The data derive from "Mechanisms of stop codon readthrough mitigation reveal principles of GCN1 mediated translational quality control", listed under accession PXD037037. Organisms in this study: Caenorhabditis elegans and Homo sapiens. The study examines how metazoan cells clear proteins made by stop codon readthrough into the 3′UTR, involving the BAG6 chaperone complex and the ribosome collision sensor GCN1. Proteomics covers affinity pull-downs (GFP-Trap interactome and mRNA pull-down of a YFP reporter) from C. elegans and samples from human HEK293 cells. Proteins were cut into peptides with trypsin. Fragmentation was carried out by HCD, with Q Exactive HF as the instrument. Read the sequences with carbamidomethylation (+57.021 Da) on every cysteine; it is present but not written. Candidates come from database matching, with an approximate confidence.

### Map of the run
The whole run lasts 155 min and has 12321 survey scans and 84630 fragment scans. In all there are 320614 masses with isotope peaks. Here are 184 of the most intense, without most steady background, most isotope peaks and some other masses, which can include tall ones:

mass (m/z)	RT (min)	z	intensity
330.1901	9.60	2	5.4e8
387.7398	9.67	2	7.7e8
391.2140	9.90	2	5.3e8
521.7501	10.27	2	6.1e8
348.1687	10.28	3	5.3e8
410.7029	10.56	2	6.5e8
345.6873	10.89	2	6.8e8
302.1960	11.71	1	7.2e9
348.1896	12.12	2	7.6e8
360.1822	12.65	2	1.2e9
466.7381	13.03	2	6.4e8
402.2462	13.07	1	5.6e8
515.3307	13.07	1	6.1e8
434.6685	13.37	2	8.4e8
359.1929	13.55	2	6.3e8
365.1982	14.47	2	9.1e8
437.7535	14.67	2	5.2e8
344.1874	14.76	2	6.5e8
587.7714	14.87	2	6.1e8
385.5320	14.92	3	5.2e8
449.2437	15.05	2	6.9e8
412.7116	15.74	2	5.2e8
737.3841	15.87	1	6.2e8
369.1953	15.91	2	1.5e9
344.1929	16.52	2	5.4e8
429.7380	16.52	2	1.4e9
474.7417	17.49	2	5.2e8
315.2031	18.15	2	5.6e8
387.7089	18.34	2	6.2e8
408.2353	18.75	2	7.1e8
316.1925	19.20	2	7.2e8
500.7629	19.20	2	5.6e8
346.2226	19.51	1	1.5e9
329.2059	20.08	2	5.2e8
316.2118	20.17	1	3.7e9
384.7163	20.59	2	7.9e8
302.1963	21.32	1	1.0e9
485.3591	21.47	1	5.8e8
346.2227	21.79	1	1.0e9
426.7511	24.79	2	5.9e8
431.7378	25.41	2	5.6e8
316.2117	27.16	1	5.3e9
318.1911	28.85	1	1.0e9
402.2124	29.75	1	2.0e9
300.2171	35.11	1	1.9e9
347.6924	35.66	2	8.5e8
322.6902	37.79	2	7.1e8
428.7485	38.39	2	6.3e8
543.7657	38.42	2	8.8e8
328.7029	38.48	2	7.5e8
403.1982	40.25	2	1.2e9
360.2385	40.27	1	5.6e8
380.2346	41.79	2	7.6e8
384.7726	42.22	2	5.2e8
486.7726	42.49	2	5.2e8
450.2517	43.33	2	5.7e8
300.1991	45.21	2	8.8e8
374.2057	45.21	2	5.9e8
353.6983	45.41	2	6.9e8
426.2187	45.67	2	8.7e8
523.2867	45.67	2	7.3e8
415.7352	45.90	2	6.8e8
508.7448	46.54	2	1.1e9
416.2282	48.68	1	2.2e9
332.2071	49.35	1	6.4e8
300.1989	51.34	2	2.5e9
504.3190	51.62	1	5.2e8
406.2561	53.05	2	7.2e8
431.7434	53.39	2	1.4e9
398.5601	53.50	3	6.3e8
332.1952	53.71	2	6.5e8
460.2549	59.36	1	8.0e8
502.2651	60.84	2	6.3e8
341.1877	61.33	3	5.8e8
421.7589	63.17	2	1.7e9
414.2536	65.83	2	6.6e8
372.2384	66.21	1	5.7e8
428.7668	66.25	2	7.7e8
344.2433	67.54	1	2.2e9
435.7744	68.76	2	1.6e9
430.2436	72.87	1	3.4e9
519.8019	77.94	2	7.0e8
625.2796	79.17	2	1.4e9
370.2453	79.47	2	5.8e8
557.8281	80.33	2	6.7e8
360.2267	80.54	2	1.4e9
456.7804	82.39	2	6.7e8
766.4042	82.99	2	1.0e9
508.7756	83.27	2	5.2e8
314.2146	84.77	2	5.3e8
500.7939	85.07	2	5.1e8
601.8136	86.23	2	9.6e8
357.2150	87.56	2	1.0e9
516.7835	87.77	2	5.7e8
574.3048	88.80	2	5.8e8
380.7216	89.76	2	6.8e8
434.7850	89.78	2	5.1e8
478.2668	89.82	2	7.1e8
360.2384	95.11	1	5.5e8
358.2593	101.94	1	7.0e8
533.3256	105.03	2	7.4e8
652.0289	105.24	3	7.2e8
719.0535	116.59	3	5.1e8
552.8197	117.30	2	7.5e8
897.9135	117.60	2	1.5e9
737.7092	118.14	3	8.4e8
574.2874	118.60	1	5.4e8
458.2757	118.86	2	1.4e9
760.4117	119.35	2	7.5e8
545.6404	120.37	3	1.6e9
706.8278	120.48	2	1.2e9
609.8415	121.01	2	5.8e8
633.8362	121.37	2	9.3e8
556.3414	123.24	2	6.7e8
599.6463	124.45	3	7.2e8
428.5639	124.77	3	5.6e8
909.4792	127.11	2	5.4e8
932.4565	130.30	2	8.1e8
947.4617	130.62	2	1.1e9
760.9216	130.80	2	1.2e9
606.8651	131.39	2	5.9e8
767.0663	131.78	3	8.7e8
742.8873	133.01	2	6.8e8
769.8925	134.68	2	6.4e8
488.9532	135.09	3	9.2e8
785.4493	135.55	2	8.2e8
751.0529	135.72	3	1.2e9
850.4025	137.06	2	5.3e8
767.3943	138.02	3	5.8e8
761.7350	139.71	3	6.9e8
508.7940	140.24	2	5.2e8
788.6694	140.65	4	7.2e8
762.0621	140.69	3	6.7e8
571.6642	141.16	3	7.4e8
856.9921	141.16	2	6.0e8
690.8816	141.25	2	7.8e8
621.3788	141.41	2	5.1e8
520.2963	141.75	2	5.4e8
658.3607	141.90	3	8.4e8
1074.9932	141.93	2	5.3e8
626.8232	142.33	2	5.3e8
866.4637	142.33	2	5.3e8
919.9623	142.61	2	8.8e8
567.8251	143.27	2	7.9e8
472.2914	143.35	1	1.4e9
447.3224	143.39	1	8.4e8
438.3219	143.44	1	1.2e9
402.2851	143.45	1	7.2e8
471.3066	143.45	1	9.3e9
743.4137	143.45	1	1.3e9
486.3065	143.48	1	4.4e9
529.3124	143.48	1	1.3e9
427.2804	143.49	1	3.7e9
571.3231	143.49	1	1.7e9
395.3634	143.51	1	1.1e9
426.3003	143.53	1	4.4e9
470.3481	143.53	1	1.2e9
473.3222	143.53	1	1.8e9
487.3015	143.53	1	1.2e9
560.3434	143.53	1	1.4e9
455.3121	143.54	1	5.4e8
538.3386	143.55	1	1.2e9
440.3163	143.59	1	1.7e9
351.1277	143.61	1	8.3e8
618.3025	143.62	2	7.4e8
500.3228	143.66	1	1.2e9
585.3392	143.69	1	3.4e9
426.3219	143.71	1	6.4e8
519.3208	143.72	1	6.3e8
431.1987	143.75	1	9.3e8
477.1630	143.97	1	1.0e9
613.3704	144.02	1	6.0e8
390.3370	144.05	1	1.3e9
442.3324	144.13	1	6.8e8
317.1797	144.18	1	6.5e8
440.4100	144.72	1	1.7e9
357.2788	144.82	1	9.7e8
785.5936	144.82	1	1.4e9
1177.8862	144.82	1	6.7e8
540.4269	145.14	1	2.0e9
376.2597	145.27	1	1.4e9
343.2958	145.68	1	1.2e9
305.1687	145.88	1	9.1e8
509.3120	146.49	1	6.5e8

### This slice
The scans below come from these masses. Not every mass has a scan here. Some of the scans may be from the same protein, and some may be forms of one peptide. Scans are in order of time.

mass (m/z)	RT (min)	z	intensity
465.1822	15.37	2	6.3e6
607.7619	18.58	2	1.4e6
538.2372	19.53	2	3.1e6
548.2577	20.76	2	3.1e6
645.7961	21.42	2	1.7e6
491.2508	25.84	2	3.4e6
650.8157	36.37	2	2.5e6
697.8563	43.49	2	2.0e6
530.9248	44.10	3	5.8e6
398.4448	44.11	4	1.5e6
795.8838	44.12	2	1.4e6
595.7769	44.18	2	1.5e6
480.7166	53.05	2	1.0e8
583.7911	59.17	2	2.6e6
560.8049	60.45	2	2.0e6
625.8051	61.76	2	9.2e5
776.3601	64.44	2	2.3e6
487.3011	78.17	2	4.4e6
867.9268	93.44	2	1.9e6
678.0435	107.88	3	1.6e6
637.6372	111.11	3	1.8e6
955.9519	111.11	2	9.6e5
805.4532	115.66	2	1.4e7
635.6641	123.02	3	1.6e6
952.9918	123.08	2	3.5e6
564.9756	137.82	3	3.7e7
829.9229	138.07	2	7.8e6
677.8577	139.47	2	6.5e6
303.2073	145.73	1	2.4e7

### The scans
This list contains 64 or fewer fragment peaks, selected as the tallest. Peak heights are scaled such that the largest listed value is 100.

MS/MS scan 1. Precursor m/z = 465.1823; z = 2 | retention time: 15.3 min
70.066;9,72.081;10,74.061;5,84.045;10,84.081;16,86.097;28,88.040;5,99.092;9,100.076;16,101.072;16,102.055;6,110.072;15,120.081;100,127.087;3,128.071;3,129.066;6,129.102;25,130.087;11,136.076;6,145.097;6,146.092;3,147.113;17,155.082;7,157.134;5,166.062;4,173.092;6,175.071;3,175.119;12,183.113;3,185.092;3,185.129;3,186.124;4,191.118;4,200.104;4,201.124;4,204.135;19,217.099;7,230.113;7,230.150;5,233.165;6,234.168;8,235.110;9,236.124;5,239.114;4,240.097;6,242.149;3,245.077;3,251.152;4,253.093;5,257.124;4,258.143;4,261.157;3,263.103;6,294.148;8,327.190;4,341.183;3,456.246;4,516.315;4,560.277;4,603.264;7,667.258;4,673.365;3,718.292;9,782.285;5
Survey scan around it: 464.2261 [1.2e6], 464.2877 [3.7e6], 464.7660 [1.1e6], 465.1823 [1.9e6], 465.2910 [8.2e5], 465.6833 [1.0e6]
Interpreted peaks: 84.045 [immonium E-H2O] | 84.081 [immonium K-NH3] | 88.040 [immonium D] | 102.055 [immonium E] | 120.081 [immonium F] | 129.102 [y1-H2O+] | 130.087 [y1-NH3+] | 147.113 [y1+] | 230.150 [y2-CH4SO+] | 235.110 [a2+] | 263.103 [b2+] | 294.148 [y2+] | 603.264 [y5-CH4SO+] | 667.258 [y5+] | 718.292 [y6-CH4SO+] | 782.285 [y6+]
Best candidate: FDDEEM(ox)K
Est. probability: 0.95

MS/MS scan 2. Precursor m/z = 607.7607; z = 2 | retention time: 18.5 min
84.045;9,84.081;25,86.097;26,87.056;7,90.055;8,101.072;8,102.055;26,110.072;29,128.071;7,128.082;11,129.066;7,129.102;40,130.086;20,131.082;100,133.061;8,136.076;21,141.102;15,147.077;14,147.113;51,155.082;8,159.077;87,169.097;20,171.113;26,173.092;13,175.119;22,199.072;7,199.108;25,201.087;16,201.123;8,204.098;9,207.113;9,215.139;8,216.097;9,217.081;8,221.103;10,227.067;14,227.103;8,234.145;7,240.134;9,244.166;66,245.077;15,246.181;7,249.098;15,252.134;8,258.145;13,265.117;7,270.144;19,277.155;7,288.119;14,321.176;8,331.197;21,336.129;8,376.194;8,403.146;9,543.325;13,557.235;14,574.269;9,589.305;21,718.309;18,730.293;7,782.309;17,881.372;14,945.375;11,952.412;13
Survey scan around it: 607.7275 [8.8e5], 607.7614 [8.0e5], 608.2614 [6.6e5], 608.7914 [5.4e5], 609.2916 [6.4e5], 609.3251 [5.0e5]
Interpreted peaks: 87.056 [immonium N] | 136.076 [immonium Y] | 171.113 [a2+] | 175.119 [y1+] | 199.108 [b2+] | 252.134 [b3-H2O+] | 270.144 [b3+] | 376.194 [y3+] | 557.235 [y10++] | 718.309 [y7-CH4SO+] | 782.309 [y7+] | 881.372 [y8-CH4SO+] | 945.375 [y8+] | 952.412 [y9-CH4SO+]
Best candidate: TPAYGSM(ox)DNSR
Est. probability: 0.99

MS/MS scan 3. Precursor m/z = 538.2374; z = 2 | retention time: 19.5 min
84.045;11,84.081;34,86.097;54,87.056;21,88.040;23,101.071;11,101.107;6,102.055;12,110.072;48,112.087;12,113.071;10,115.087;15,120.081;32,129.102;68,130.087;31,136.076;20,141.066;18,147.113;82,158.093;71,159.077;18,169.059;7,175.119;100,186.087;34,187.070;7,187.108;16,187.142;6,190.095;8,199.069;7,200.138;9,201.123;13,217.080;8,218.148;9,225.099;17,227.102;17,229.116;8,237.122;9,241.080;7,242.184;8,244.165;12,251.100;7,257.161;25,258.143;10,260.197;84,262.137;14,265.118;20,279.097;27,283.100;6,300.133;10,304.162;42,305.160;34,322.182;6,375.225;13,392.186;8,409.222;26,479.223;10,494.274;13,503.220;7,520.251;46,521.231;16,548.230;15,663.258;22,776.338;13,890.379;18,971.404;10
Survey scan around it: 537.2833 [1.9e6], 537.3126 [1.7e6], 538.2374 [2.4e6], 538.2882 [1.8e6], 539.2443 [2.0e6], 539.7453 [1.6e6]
Interpreted peaks: 84.045 [immonium E-H2O] | 86.097 [immonium L/I] | 87.056 [a1+] | 88.040 [immonium D] | 102.055 [immonium E] | 112.087 [immonium R-NH3] | 158.093 [a2+] | 169.059 [b2-NH3+] | 175.119 [y1+] | 186.087 [b2+] | 300.133 [b3+] | 304.162 [y2+] | 548.230 [y4+] | 663.258 [y5+] | 776.338 [y6+] | 890.379 [y7+]
Best candidate: NANLDEDER
Est. probability: 0.99

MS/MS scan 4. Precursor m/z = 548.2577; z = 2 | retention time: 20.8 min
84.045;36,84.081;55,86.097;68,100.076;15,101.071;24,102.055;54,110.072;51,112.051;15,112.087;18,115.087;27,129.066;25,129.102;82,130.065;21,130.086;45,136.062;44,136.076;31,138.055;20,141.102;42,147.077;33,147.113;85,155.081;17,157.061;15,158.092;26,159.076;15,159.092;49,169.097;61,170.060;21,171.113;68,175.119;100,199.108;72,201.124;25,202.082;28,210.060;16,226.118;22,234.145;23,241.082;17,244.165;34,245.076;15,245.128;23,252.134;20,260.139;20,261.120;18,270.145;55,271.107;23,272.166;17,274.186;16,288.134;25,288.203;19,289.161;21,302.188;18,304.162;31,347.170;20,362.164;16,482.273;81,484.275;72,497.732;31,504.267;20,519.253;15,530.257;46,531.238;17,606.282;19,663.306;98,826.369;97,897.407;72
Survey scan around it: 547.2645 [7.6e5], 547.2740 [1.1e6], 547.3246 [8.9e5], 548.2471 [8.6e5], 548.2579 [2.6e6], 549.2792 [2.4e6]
Interpreted peaks: 84.045 [immonium E-H2O] | 102.055 [immonium E] | 112.087 [immonium R-NH3] | 136.076 [immonium Y] | 158.092 [y1-NH3+] | 171.113 [a2+] | 175.119 [y1+] | 199.108 [b2+] | 252.134 [b3-H2O+] | 270.145 [b3+] | 289.161 [y3+] | 497.732 [y10++] | 519.253 [y5+] | 606.282 [y6+] | 663.306 [y7+] | 826.369 [y8+] | 897.407 [y9+]
Best candidate: TPAYGSTEGGR
Est. probability: 0.99

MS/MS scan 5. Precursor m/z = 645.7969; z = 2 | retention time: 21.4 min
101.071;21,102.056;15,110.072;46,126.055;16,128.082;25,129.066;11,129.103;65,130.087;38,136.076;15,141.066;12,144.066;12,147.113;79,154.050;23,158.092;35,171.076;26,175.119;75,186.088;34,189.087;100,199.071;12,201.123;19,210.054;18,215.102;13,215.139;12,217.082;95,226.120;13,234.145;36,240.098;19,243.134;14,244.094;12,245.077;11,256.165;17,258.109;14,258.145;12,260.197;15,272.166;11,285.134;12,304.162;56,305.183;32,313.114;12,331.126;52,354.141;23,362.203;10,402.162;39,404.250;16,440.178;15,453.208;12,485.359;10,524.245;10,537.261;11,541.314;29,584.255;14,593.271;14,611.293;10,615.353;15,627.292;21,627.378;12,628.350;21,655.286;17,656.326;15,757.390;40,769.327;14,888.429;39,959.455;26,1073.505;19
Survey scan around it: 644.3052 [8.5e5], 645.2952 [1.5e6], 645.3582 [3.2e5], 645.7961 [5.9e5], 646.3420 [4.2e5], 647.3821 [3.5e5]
Interpreted peaks: 102.056 [immonium E] | 110.072 [immonium H] | 129.103 [y1-H2O+] | 130.087 [y1-NH3+] | 147.113 [y1+] | 158.092 [NA-CO internal] | 186.088 [NA internal] | 189.087 [a2+] | 199.071 [b2-H2O+] | 217.082 [b2+] | 234.145 [y2+] | 244.094 [EN internal] | 258.145 [VAS internal] | 305.183 [y3+] | 313.114 [b3-H2O+] | 331.126 [b3+] | 354.141 [TDH internal] | 402.162 [b4+] | 404.250 [y4+] | 453.208 [TDHV internal] | 537.261 [y10++] | 541.314 [y5+] | 593.271 [y11-NH3++] | 656.326 [y6+] | 757.390 [y7+] | 888.429 [y8+] | 959.455 [y9+] | 1073.505 [y10+]
Best candidate: SENAMTDHVASK selected as M+1
Est. probability: 0.99

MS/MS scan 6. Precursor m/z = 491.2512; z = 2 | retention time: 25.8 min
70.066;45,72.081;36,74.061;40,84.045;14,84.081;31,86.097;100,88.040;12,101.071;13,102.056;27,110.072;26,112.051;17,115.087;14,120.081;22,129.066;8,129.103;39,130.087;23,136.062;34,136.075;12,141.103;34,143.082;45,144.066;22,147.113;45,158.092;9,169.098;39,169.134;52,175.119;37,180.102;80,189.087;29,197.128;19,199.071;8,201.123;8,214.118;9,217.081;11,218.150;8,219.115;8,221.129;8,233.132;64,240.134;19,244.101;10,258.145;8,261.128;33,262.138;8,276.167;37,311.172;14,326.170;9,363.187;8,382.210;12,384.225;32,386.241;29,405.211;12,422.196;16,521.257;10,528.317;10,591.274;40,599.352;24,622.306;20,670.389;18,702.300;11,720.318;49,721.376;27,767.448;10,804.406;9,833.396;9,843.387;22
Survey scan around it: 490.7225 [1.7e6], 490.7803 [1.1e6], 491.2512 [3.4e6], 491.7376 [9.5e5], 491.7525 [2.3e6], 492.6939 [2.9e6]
Interpreted peaks: 72.081 [immonium V] | 74.061 [immonium T] | 84.045 [immonium E-H2O] | 84.081 [immonium K-NH3] | 86.097 [immonium L/I] | 102.056 [immonium E] | 129.103 [y1-H2O+] | 130.087 [y1-NH3+] | 147.113 [y1+] | 197.128 [b2-CH4SO+] | 233.132 [a2+] | 258.145 [y2-H2O+] | 261.128 [b2+] | 363.187 [y3+] | 521.257 [y5+] | 622.306 [y6+] | 721.376 [y7+] | 804.406 [y8-CH4SO+]
Best candidate: IM(ox)VTGTSEK
Est. probability: 0.99
Probably mixed in: M(ox)LEGEETR [z=2] - 175.119 [y1+] | 276.167 [y2+] | 405.211 [y3+] | 591.274 [y5+] | 720.318 [y6+] | 833.396 [y7+]

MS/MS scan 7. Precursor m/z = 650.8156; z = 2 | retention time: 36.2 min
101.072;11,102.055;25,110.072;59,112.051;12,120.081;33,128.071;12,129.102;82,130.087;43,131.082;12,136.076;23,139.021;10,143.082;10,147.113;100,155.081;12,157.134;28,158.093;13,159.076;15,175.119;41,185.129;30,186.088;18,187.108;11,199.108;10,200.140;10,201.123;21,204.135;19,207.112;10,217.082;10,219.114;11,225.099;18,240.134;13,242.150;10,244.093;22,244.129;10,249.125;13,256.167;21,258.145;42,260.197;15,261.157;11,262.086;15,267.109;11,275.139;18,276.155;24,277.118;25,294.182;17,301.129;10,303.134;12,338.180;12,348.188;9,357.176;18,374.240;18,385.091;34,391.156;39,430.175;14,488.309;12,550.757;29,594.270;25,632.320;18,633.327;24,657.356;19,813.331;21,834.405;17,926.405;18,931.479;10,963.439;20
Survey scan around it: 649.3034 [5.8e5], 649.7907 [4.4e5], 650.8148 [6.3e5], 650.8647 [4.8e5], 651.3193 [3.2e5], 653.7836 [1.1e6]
Interpreted peaks: 102.055 [immonium E] | 110.072 [immonium H] | 129.102 [y1-H2O+] | 130.087 [y1-NH3+] | 147.113 [y1+] | 201.123 [b2+] | 258.145 [y2-H2O+] | 276.155 [y2+] | 338.180 [b3+] | 488.309 [y4+] | 550.757 [y9++] | 594.270 [y10++] | 813.331 [b7+] | 834.405 [y7+] | 926.405 [b8+] | 963.439 [y8+]
Best candidate: ISHECADLVEK
Est. probability: 0.99

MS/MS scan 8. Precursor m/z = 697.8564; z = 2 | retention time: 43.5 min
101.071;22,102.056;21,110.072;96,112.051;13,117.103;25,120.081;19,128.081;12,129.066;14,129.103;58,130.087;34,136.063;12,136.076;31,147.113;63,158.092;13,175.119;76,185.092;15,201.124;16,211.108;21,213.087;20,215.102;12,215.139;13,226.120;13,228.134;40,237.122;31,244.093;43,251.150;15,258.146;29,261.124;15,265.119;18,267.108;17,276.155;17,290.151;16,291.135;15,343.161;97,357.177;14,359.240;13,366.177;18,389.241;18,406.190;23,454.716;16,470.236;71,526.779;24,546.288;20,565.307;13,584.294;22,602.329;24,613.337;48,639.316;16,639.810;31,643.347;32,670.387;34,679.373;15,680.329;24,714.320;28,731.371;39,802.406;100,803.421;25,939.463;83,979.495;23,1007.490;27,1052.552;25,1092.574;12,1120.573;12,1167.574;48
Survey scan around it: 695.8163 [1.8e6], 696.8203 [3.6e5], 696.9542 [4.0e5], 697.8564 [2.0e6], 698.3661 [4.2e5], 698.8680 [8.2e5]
Interpreted peaks: 101.071 [immonium Q] | 102.056 [immonium E] | 110.072 [immonium H] | 158.092 [y1-NH3+] | 175.119 [y1+] | 211.108 [b2-NH3+] | 228.134 [b2+] | 244.093 [QD internal] | 251.150 [LH internal] | 343.161 [b3+] | 357.177 [y6-H2O++] | 359.240 [y3+] | 366.177 [DLH internal] | 470.236 [y8++] | 526.779 [y9++] | 584.294 [y10++] | 602.329 [y5+] | 639.316 [y11-H2O++] | 639.810 [y11-NH3++] | 731.371 [y6+] | 802.406 [y7+] | 939.463 [y8+] | 1052.552 [y9+] | 1167.574 [y10+]
Best candidate: VQDLHAENEALR
Est. probability: 0.99

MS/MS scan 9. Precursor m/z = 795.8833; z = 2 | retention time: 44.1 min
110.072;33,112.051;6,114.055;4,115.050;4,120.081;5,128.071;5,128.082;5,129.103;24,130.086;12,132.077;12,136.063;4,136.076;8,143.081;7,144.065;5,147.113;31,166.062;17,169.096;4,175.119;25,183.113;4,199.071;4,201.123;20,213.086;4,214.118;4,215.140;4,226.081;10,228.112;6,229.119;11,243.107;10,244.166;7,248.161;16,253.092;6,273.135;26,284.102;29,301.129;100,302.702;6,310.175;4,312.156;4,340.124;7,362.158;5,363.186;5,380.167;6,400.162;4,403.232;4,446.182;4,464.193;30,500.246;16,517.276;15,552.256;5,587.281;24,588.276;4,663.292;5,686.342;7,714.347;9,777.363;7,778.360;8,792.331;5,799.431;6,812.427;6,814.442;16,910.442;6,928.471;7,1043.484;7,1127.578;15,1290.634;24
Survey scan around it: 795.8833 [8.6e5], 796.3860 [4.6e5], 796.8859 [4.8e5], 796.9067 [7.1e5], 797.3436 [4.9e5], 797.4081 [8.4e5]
Interpreted peaks: 110.072 [immonium H] | 129.103 [y1-H2O+] | 130.086 [y1-NH3+] | 136.076 [immonium Y] | 147.113 [y1+] | 248.161 [y2+] | 253.092 [HD internal] | 273.135 [a2+] | 301.129 [b2+] | 340.124 [SHD internal] | 363.186 [y3+] | 446.182 [b3-H2O+] | 464.193 [b3+] | 500.246 [y4+] | 587.281 [y5+] | 663.292 [b5+] | 686.342 [y6+] | 714.347 [y12++] | 792.331 [b6+] | 799.431 [y7+] | 928.471 [y8+] | 1127.578 [y10+] | 1290.634 [y11+]
Best candidate: YHYAQELVSHDTK
Est. probability: 0.99

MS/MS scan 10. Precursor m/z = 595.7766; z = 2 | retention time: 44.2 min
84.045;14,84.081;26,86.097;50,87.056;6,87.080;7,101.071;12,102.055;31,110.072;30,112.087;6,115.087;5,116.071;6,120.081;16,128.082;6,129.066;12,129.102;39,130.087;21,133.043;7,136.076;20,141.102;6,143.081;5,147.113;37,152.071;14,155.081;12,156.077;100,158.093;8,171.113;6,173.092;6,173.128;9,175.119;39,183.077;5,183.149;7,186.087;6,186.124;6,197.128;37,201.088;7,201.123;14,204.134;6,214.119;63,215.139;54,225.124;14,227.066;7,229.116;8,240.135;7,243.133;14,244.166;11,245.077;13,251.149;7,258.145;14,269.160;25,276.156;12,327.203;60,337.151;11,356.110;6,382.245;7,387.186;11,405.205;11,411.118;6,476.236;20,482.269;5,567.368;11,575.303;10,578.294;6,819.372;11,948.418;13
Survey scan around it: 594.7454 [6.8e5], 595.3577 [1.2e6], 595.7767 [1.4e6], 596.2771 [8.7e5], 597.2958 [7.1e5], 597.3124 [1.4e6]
Interpreted peaks: 84.045 [immonium E-H2O] | 84.081 [immonium K-NH3] | 86.097 [immonium L/I] | 102.055 [a1+] | 129.102 [y1-H2O+] | 130.087 [y1-NH3+] | 147.113 [y1+] | 215.139 [a2+] | 225.124 [b2-H2O+] | 243.133 [b2+] | 258.145 [y2-H2O+] | 276.156 [y2+] | 387.186 [y3-H2O+] | 476.236 [y4+] | 575.303 [y5+] | 819.372 [y7+] | 948.418 [y8+]
Best candidate: EIEDEVAEEK
Est. probability: 0.99

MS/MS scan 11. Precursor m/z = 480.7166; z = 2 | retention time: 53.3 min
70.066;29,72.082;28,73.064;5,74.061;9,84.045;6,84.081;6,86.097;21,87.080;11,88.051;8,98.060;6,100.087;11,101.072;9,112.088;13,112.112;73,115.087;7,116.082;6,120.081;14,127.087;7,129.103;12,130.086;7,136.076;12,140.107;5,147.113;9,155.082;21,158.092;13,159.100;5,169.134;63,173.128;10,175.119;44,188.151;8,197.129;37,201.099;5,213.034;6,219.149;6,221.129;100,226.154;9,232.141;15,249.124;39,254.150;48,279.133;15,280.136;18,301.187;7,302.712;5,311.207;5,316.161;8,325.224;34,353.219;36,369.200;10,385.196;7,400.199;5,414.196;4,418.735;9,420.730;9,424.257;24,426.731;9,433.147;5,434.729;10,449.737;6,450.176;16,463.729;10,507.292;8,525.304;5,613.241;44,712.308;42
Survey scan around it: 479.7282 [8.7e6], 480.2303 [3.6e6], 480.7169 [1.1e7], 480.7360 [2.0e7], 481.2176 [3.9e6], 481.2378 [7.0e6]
Interpreted peaks: none made
Best candidate: no reliable match

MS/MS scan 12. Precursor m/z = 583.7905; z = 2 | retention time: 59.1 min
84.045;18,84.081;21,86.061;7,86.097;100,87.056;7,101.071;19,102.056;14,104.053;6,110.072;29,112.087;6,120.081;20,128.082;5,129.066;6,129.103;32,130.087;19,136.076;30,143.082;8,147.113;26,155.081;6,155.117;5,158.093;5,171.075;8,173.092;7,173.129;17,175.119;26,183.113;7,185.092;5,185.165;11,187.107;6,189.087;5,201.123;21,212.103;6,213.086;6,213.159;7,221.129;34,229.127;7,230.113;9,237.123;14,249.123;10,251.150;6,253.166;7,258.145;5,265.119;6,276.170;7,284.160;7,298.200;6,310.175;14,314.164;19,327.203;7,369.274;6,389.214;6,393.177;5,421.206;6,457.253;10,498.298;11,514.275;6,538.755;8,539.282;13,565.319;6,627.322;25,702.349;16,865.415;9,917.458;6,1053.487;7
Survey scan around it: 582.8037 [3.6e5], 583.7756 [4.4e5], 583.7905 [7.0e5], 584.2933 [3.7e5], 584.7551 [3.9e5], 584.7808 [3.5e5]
Interpreted peaks: 84.045 [immonium Q-NH3] | 84.081 [immonium K-NH3] | 86.097 [immonium L/I] | 101.071 [immonium Q] | 129.103 [y1-H2O+] | 130.087 [y1-NH3+] | 136.076 [immonium Y] | 147.113 [y1+] | 173.129 [a2+] | 183.113 [b2-H2O+] | 201.123 [b2+] | 284.160 [b3-H2O+] | 310.175 [y2+] | 393.177 [YTQ internal] | 421.206 [y3-NH3+] | 539.282 [y4+] | 702.349 [y5+] | 865.415 [y6+] | 1053.487 [y8+]
Best candidate: LSTYYTQYK
Est. probability: 0.99

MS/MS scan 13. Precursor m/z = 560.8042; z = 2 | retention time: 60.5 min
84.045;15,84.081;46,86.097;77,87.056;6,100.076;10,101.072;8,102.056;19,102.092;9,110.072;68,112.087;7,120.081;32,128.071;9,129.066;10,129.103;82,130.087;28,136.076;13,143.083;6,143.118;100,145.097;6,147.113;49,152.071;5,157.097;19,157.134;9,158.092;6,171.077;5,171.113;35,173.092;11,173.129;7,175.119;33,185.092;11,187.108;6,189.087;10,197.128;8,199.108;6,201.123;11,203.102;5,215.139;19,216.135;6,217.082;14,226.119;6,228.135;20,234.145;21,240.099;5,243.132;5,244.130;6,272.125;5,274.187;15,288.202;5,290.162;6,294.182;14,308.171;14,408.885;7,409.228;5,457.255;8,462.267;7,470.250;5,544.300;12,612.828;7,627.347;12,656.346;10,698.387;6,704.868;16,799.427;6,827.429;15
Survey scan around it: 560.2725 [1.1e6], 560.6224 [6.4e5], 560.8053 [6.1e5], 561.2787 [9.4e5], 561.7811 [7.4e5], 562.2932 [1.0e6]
Interpreted peaks: none made
Best candidate: no peptide assigned

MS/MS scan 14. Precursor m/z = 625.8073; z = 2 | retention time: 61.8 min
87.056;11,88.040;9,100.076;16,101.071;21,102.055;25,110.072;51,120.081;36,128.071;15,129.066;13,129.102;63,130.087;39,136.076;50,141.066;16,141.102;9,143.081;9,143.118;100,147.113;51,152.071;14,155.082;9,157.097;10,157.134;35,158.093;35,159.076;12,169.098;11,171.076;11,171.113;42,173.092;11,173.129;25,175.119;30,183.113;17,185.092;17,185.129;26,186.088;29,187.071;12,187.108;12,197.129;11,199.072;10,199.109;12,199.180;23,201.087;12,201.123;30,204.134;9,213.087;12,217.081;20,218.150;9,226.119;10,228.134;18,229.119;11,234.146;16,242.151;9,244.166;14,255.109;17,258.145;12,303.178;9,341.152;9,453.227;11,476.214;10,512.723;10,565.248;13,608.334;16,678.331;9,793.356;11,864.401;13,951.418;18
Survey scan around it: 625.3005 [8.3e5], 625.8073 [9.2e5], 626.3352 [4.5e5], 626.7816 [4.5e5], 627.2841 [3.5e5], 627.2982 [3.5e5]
Interpreted peaks: 87.056 [a1+] | 88.040 [immonium D] | 102.055 [immonium E] | 129.102 [y1-H2O+] | 130.087 [y1-NH3+] | 147.113 [y1+] | 158.093 [a2+] | 186.088 [b2+] | 255.109 [b3-H2O+] | 258.145 [y2-H2O+] | 565.248 [y5+] | 678.331 [y6+] | 793.356 [y7+] | 864.401 [y8+]
Best candidate: NASLADLSDSEK selected as M+1
Est. probability: 0.90

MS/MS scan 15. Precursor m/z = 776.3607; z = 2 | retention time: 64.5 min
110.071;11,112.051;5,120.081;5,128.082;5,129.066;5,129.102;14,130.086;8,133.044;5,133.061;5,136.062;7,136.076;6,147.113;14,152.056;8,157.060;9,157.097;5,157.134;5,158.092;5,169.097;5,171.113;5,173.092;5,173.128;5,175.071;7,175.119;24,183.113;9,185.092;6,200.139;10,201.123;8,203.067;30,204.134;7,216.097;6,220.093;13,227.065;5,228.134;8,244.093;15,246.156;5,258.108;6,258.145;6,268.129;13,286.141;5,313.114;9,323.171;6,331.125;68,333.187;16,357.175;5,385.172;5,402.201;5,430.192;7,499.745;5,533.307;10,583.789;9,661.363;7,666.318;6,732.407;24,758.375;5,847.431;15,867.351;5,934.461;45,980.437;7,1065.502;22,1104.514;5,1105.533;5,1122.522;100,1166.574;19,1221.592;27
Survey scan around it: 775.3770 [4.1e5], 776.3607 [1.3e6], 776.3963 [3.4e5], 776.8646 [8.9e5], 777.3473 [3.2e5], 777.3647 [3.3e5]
Interpreted peaks: 129.102 [VG-CO internal] | 157.097 [VG internal] | 158.092 [y1-NH3+] | 173.128 [SL-CO internal] | 175.071 [a2+] | 175.119 [y1+] | 183.113 [SL-H2O internal] | 200.139 [QV-CO internal] | 201.123 [SL internal] | 203.067 [b2+] | 216.097 [QS internal] | 228.134 [QV internal] | 244.093 [DQ internal] | 246.156 [y2+] | 313.114 [b3-H2O+] | 331.125 [b3+] | 333.187 [y3+] | 402.201 [a4+] | 430.192 [b4+] | 533.307 [y5+] | 661.363 [y6+] | 666.318 [y13-H2O++] | 732.407 [y7+] | 847.431 [y8+] | 934.461 [y9+] | 1065.502 [y10+] | 1104.514 [y11-H2O+] | 1122.522 [y11+] | 1221.592 [y12+]
Best candidate: SDQVGMSDAQSLSAR
Est. probability: 0.99

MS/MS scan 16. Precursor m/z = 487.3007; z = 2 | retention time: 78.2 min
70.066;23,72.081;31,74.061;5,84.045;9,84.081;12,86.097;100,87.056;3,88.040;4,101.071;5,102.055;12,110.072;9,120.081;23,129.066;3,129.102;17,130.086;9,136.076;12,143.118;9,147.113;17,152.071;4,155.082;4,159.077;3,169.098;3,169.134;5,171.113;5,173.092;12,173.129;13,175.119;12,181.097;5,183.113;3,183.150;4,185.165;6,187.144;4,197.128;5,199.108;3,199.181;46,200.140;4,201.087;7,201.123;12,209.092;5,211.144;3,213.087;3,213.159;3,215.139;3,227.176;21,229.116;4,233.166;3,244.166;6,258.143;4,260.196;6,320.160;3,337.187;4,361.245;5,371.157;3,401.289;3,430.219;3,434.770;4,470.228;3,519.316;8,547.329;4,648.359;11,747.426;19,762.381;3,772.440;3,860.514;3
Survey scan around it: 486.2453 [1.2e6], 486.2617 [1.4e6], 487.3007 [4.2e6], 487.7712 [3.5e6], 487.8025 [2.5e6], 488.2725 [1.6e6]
Interpreted peaks: 72.081 [immonium V] | 74.061 [immonium T] | 84.045 [immonium E-H2O] | 84.081 [immonium K-NH3] | 86.097 [immonium L/I] | 102.055 [immonium E] | 129.102 [y1-H2O+] | 130.086 [y1-NH3+] | 147.113 [y1+] | 155.082 [AT-H2O internal] | 159.077 [SA internal] | 173.092 [AT internal] | 185.165 [LV-CO internal] | 187.144 [TL-CO internal] | 197.128 [TL-H2O internal] | 199.181 [a2+] | 201.123 [VE-CO internal] | 213.159 [LV internal] | 215.139 [TL internal] | 227.176 [b2+] | 229.116 [VE internal] | 260.196 [y2+] | 361.245 [y3+] | 519.316 [y5+] | 648.359 [y6+] | 747.426 [y7+] | 860.514 [y8+]
Best candidate: LLVESATLK
Est. probability: 0.99

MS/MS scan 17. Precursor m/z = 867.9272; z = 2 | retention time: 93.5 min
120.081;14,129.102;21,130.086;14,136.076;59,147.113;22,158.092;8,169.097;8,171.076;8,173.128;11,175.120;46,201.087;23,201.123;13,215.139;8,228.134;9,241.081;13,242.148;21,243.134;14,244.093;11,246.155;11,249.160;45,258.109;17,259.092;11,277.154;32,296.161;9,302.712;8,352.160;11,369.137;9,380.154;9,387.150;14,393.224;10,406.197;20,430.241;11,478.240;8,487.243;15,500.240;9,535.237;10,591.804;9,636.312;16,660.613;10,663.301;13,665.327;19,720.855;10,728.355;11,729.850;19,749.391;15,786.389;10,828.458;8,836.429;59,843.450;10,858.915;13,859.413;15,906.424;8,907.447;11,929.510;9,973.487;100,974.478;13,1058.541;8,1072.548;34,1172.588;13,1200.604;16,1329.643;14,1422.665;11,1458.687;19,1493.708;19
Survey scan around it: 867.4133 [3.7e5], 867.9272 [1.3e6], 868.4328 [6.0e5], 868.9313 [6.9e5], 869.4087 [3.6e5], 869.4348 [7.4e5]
Interpreted peaks: 120.081 [immonium F] | 136.076 [immonium Y] | 158.092 [y1-NH3+] | 173.128 [SI-CO internal] | 175.120 [y1+] | 201.123 [SI internal] | 215.139 [LE-CO internal] | 228.134 [QV internal] | 241.081 [EE-H2O internal] | 243.134 [LE internal] | 244.093 [NE internal] | 246.155 [y2+] | 249.160 [a2+] | 258.109 [EQ internal] | 259.092 [EE internal] | 277.154 [b2+] | 369.137 [EEQ-H2O internal] | 387.150 [EEQ internal] | 393.224 [y3+] | 406.197 [b3+] | 478.240 [y8-H2O++] | 487.243 [y8++] | 535.237 [b4+] | 591.804 [y10-H2O++] | 636.312 [y5+] | 663.301 [b5+] | 665.327 [y11++] | 720.855 [y12-H2O++] | 729.850 [y12++] | 749.391 [y6+] | 786.389 [y13++] | 836.429 [y7+] | 858.915 [p-H2O++] | 859.413 [p-NH3++] | 973.487 [y8+] | 1072.548 [y9+] | 1200.604 [y10+] | 1329.643 [y11+] | 1458.687 [y12+]
Best candidate: YLEEQVHSINEFAR
Est. probability: 0.99

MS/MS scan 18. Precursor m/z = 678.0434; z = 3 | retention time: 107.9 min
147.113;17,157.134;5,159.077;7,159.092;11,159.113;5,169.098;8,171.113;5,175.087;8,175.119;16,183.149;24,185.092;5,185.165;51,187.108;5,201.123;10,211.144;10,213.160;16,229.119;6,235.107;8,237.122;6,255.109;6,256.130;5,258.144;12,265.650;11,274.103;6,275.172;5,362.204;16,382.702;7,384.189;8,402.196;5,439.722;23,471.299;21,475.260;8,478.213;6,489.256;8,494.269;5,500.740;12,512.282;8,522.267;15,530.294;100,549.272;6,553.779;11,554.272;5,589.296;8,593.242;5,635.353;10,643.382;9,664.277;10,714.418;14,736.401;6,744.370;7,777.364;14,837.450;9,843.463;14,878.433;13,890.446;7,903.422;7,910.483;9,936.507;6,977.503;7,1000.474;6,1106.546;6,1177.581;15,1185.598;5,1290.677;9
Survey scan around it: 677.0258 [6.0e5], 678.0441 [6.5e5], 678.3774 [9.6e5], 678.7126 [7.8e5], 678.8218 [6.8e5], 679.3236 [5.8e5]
Interpreted peaks: 147.113 [y1+] | 185.165 [a2+] | 213.160 [b2+] | 256.130 [PAS internal] | 258.144 [y2-NH3+] | 265.650 [y5++] | 275.172 [y2+] | 362.204 [y3+] | 384.189 [PASQ internal] | 512.282 [y5-H2O+] | 522.267 [PISSH internal] | 530.294 [y5+] | 635.353 [PISSHI internal] | 643.382 [y6+] | 714.418 [y7+] | 843.463 [y8+] | 910.483 [y17++]
Best candidate: VLPISSHIENVEAIPASQK
Est. probability: 0.99

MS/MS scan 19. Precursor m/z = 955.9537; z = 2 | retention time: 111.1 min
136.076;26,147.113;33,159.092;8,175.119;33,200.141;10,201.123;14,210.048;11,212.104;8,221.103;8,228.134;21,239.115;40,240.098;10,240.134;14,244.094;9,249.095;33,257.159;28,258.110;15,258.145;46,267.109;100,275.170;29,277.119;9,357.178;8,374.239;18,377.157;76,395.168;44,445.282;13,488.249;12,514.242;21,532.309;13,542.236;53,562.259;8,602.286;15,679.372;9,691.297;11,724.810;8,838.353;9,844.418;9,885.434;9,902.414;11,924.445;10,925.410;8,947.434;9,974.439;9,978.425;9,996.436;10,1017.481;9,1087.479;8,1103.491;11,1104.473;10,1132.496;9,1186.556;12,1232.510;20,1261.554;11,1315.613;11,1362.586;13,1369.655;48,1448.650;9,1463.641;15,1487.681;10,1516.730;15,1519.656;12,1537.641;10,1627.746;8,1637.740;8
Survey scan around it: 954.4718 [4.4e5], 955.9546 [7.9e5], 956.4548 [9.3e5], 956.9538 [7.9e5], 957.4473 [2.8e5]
Interpreted peaks: 147.113 [y1+] | 200.141 [VQ-CO internal] | 228.134 [VQ internal] | 239.115 [a2+] | 240.098 [EQ-H2O internal] | 249.095 [b2-H2O+] | 257.159 [y2-H2O+] | 258.110 [EQ internal] | 258.145 [y2-NH3+] | 267.109 [b2+] | 275.170 [y2+] | 277.119 [FE internal] | 374.239 [y3+] | 377.157 [b3-H2O+] | 395.168 [b3+] | 445.282 [y4+] | 514.242 [a4+] | 532.309 [y5+] | 542.236 [b4+] | 679.372 [y6+] | 691.297 [PSTFEE internal] | 724.810 [b12-H2O++] | 947.434 [p-NH3++] | 974.439 [b8+] | 1103.491 [b9+] | 1232.510 [b10+] | 1369.655 [y12+] | 1516.730 [y13+] | 1519.656 [b13-H2O+] | 1537.641 [b13+] | 1627.746 [y14-NH3+]
Best candidate: HEQFPSTFEEFSAVQK
Est. probability: 0.99

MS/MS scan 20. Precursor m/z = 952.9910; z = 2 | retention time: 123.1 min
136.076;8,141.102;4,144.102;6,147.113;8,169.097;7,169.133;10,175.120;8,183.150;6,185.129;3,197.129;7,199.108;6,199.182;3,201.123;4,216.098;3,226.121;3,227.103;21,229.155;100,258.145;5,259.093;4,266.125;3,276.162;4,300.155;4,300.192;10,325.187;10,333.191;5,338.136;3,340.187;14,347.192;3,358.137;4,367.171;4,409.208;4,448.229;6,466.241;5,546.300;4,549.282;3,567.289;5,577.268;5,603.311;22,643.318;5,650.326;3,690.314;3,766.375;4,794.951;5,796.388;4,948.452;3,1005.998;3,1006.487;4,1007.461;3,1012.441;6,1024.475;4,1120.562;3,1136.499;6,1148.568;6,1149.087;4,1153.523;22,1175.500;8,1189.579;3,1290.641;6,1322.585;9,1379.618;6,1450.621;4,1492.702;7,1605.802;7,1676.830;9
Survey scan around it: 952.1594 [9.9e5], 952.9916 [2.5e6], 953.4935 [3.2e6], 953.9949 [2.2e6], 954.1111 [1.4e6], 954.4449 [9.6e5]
Interpreted peaks: 141.102 [AP-CO internal] | 169.097 [AP internal] | 185.129 [LA internal] | 199.108 [EP-CO internal] | 201.123 [TV internal] | 227.103 [EP internal] | 229.155 [y2+] | 266.125 [b3+] | 300.192 [y3+] | 340.187 [PEL internal] | 358.137 [NNE internal] | 367.171 [b4+] | 448.229 [b5-H2O+] | 466.241 [b5+] | 549.282 [b6-H2O+] | 567.289 [b6+] | 577.268 [b11++] | 650.326 [b7-H2O+] | 690.314 [b13++] | 796.388 [b8+] | 1007.461 [b10-NH3+] | 1024.475 [b10+] | 1136.499 [b11-NH3+] | 1153.523 [b11+] | 1379.618 [b13+] | 1492.702 [b14+] | 1676.830 [b16+]
Best candidate: GAHTVTTQNNEPELLAPL
Est. probability: 0.99

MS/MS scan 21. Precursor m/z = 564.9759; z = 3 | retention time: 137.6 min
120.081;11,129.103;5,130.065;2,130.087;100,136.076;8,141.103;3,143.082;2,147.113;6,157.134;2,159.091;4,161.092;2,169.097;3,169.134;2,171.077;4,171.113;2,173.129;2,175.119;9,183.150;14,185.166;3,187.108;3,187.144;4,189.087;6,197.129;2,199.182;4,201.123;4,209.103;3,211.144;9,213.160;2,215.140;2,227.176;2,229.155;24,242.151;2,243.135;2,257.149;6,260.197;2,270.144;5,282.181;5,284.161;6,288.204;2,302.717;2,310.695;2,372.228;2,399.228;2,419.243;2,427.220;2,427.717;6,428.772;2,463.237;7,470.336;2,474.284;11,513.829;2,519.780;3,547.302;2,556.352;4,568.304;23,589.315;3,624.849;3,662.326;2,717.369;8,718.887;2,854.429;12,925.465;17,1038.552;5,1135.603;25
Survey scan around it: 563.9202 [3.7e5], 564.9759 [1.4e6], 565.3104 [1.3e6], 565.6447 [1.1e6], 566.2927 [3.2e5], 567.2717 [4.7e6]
Interpreted peaks: none made
Best candidate: unknown

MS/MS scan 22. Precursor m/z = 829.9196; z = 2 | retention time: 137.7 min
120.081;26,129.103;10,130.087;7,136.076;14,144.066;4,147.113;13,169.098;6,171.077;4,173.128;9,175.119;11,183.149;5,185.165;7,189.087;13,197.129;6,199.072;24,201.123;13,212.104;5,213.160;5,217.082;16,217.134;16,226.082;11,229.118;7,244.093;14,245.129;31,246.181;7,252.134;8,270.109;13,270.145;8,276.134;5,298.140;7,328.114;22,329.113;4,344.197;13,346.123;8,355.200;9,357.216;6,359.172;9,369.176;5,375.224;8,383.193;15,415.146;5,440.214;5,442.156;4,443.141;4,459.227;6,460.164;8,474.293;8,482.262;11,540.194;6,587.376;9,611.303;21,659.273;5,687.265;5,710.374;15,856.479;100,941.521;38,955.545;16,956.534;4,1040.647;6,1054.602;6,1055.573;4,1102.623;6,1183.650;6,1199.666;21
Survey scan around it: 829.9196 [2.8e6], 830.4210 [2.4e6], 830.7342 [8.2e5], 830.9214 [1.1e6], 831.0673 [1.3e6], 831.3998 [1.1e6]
Interpreted peaks: 120.081 [immonium F] | 129.103 [y1-H2O+] | 130.087 [y1-NH3+] | 147.113 [y1+] | 185.165 [IV-CO internal] | 189.087 [a2+] | 197.129 [VP internal] | 199.072 [b2-H2O+] | 201.123 [DI-CO internal] | 212.104 [NP internal] | 213.160 [IV internal] | 217.082 [b2+] | 217.134 [PF-CO internal] | 226.082 [EN-H2O internal] | 229.118 [DI internal] | 244.093 [EN internal] | 245.129 [PF internal] | 246.181 [y2+] | 270.109 [PGD internal] | 328.114 [b3-H2O+] | 344.197 [PFV internal] | 346.123 [b3+] | 357.216 [y3-H2O+] | 359.172 [NPF internal] | 369.176 [VPGD internal] | 375.224 [y3+] | 383.193 [PGDI internal] | 442.156 [b4-H2O+] | 443.141 [b4-NH3+] | 460.164 [b4+] | 474.293 [y4+] | 482.262 [PGDIV internal] | 540.194 [b5-NH3+] | 587.376 [y5+] | 611.303 [PGDIVE internal] | 687.265 [b6-NH3+] | 856.479 [y8+] | 955.545 [y9+] | 1102.623 [y10+] | 1199.666 [y11+]
Best candidate: DTENPFVPGDIVEVK
Est. probability: 0.99

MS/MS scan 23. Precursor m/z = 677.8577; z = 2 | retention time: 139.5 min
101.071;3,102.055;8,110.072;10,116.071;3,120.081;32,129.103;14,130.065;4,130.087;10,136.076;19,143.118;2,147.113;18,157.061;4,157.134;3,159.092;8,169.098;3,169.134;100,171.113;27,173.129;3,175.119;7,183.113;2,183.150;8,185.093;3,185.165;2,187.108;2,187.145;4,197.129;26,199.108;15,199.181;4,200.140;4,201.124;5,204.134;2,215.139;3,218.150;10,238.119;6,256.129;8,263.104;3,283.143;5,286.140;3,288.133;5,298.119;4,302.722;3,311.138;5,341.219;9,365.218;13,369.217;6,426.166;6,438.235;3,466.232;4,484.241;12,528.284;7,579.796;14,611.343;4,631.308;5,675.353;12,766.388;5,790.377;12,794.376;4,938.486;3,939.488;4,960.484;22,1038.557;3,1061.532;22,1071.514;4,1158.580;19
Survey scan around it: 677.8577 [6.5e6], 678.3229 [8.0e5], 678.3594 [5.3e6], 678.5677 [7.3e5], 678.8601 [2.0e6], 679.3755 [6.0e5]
Interpreted peaks: 120.081 [immonium F] | 129.103 [y1-H2O+] | 130.087 [y1-NH3+] | 136.076 [immonium Y] | 143.118 [GI-CO internal] | 147.113 [y1+] | 169.134 [a2+] | 171.113 [GI internal] | 197.129 [b2+] | 199.108 [PT internal] | 200.140 [y2-H2O+] | 201.124 [y2-NH3+] | 218.150 [y2+] | 238.119 [PTG-H2O internal] | 256.129 [PTG internal] | 263.104 [DF internal] | 283.143 [FY-CO internal] | 286.140 [GID internal] | 311.138 [FY internal] | 365.218 [y3+] | 426.166 [DFY internal] | 484.241 [PTGID internal] | 528.284 [y4+] | 579.796 [y10++] | 631.308 [PTGIDF internal] | 675.353 [y5+] | 790.377 [y6+] | 960.484 [y8+] | 1061.532 [y9+] | 1158.580 [y10+]
Best candidate: PVPTGIDFYFAK
Est. probability: 0.99

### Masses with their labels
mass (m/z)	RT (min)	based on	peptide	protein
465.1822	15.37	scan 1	FDDEEM(ox)K	60S ribosomal export protein NMD3 (Q22792)
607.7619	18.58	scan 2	TPAYGSM(ox)DNSR	spt-5
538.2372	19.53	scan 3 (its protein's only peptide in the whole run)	NANLDEDER	dhhc-3 (rests on one peptide)
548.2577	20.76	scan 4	TPAYGSTEGGR	spt-5
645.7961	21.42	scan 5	SENAMTDHVASK selected as M+1	znf-622
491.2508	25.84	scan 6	IM(ox)VTGTSEK	crn-2
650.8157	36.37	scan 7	ISHECADLVEK	crn-2
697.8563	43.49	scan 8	VQDLHAENEALR	golg-2
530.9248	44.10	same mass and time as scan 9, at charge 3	YHYAQELVSHDTK	60S ribosomal export protein NMD3 (Q22792)
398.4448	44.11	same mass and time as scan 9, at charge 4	YHYAQELVSHDTK	60S ribosomal export protein NMD3 (Q22792)
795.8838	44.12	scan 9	YHYAQELVSHDTK	60S ribosomal export protein NMD3 (Q22792)
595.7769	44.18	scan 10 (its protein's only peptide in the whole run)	EIEDEVAEEK	let-526 (rests on one peptide)
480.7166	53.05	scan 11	unknown	-
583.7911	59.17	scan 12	LSTYYTQYK	rpl-21
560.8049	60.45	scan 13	unknown	-
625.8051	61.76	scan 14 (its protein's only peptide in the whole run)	NASLADLSDSEK selected as M+1	farl-11 (rests on one peptide)
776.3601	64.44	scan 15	SDQVGMSDAQSLSAR	60S ribosomal export protein NMD3 (Q22792)
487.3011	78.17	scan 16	LLVESATLK	golg-2
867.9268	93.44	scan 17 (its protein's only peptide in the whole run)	YLEEQVHSINEFAR	ftn-1 (rests on one peptide)
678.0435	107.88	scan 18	VLPISSHIENVEAIPASQK	nath-10
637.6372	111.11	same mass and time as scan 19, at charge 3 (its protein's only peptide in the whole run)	HEQFPSTFEEFSAVQK	farl-11 (rests on one peptide)
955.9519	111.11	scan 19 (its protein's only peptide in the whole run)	HEQFPSTFEEFSAVQK	farl-11 (rests on one peptide)
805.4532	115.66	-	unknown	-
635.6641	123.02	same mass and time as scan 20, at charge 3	GAHTVTTQNNEPELLAPL	rpl-21
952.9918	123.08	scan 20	GAHTVTTQNNEPELLAPL	rpl-21
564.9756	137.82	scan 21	unknown	-
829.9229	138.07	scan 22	DTENPFVPGDIVEVK	spt-5
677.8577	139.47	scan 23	PVPTGIDFYFAK	60S ribosomal export protein NMD3 (Q22792)
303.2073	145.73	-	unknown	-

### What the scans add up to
- Scans 1, 9, 15 and 23: 4 peptides of 60S ribosomal export protein NMD3 (CELE_T25G3.3, Q22792). These scans cover residues 188-199, 218-230, 348-362 and 494-500 of its 513 residues.
- Scans 2, 4 and 22: 3 peptides of Transcription elongation factor SPT5 (spt-5, Q21338). These scans cover residues 416-430 and 888-909 of its 1208 residues.
- Scans 6 and 7: 2 peptides of Deoxyribonuclease TATDN1 (crn-2, G5EG18). These scans cover residues 37-56 of its 286 residues.
- Scans 8 and 16: 2 peptides of Golgin subfamily A conserved domain-containing protein (golg-2, Q19989). These scans cover residues 306-314 and 634-645 of its 928 residues.
- Scans 12 and 20: 2 peptides of Large ribosomal subunit protein eL21 (rpl-21, P34334). These scans cover residues 27-35 and 138-155 of its 161 residues.
- Scans 14 and 19: 2 peptides of DUF3402 domain-containing protein (farl-11, A0A1D3PCL0). These scans cover residues 123-138 and 262-273 of its 978 residues.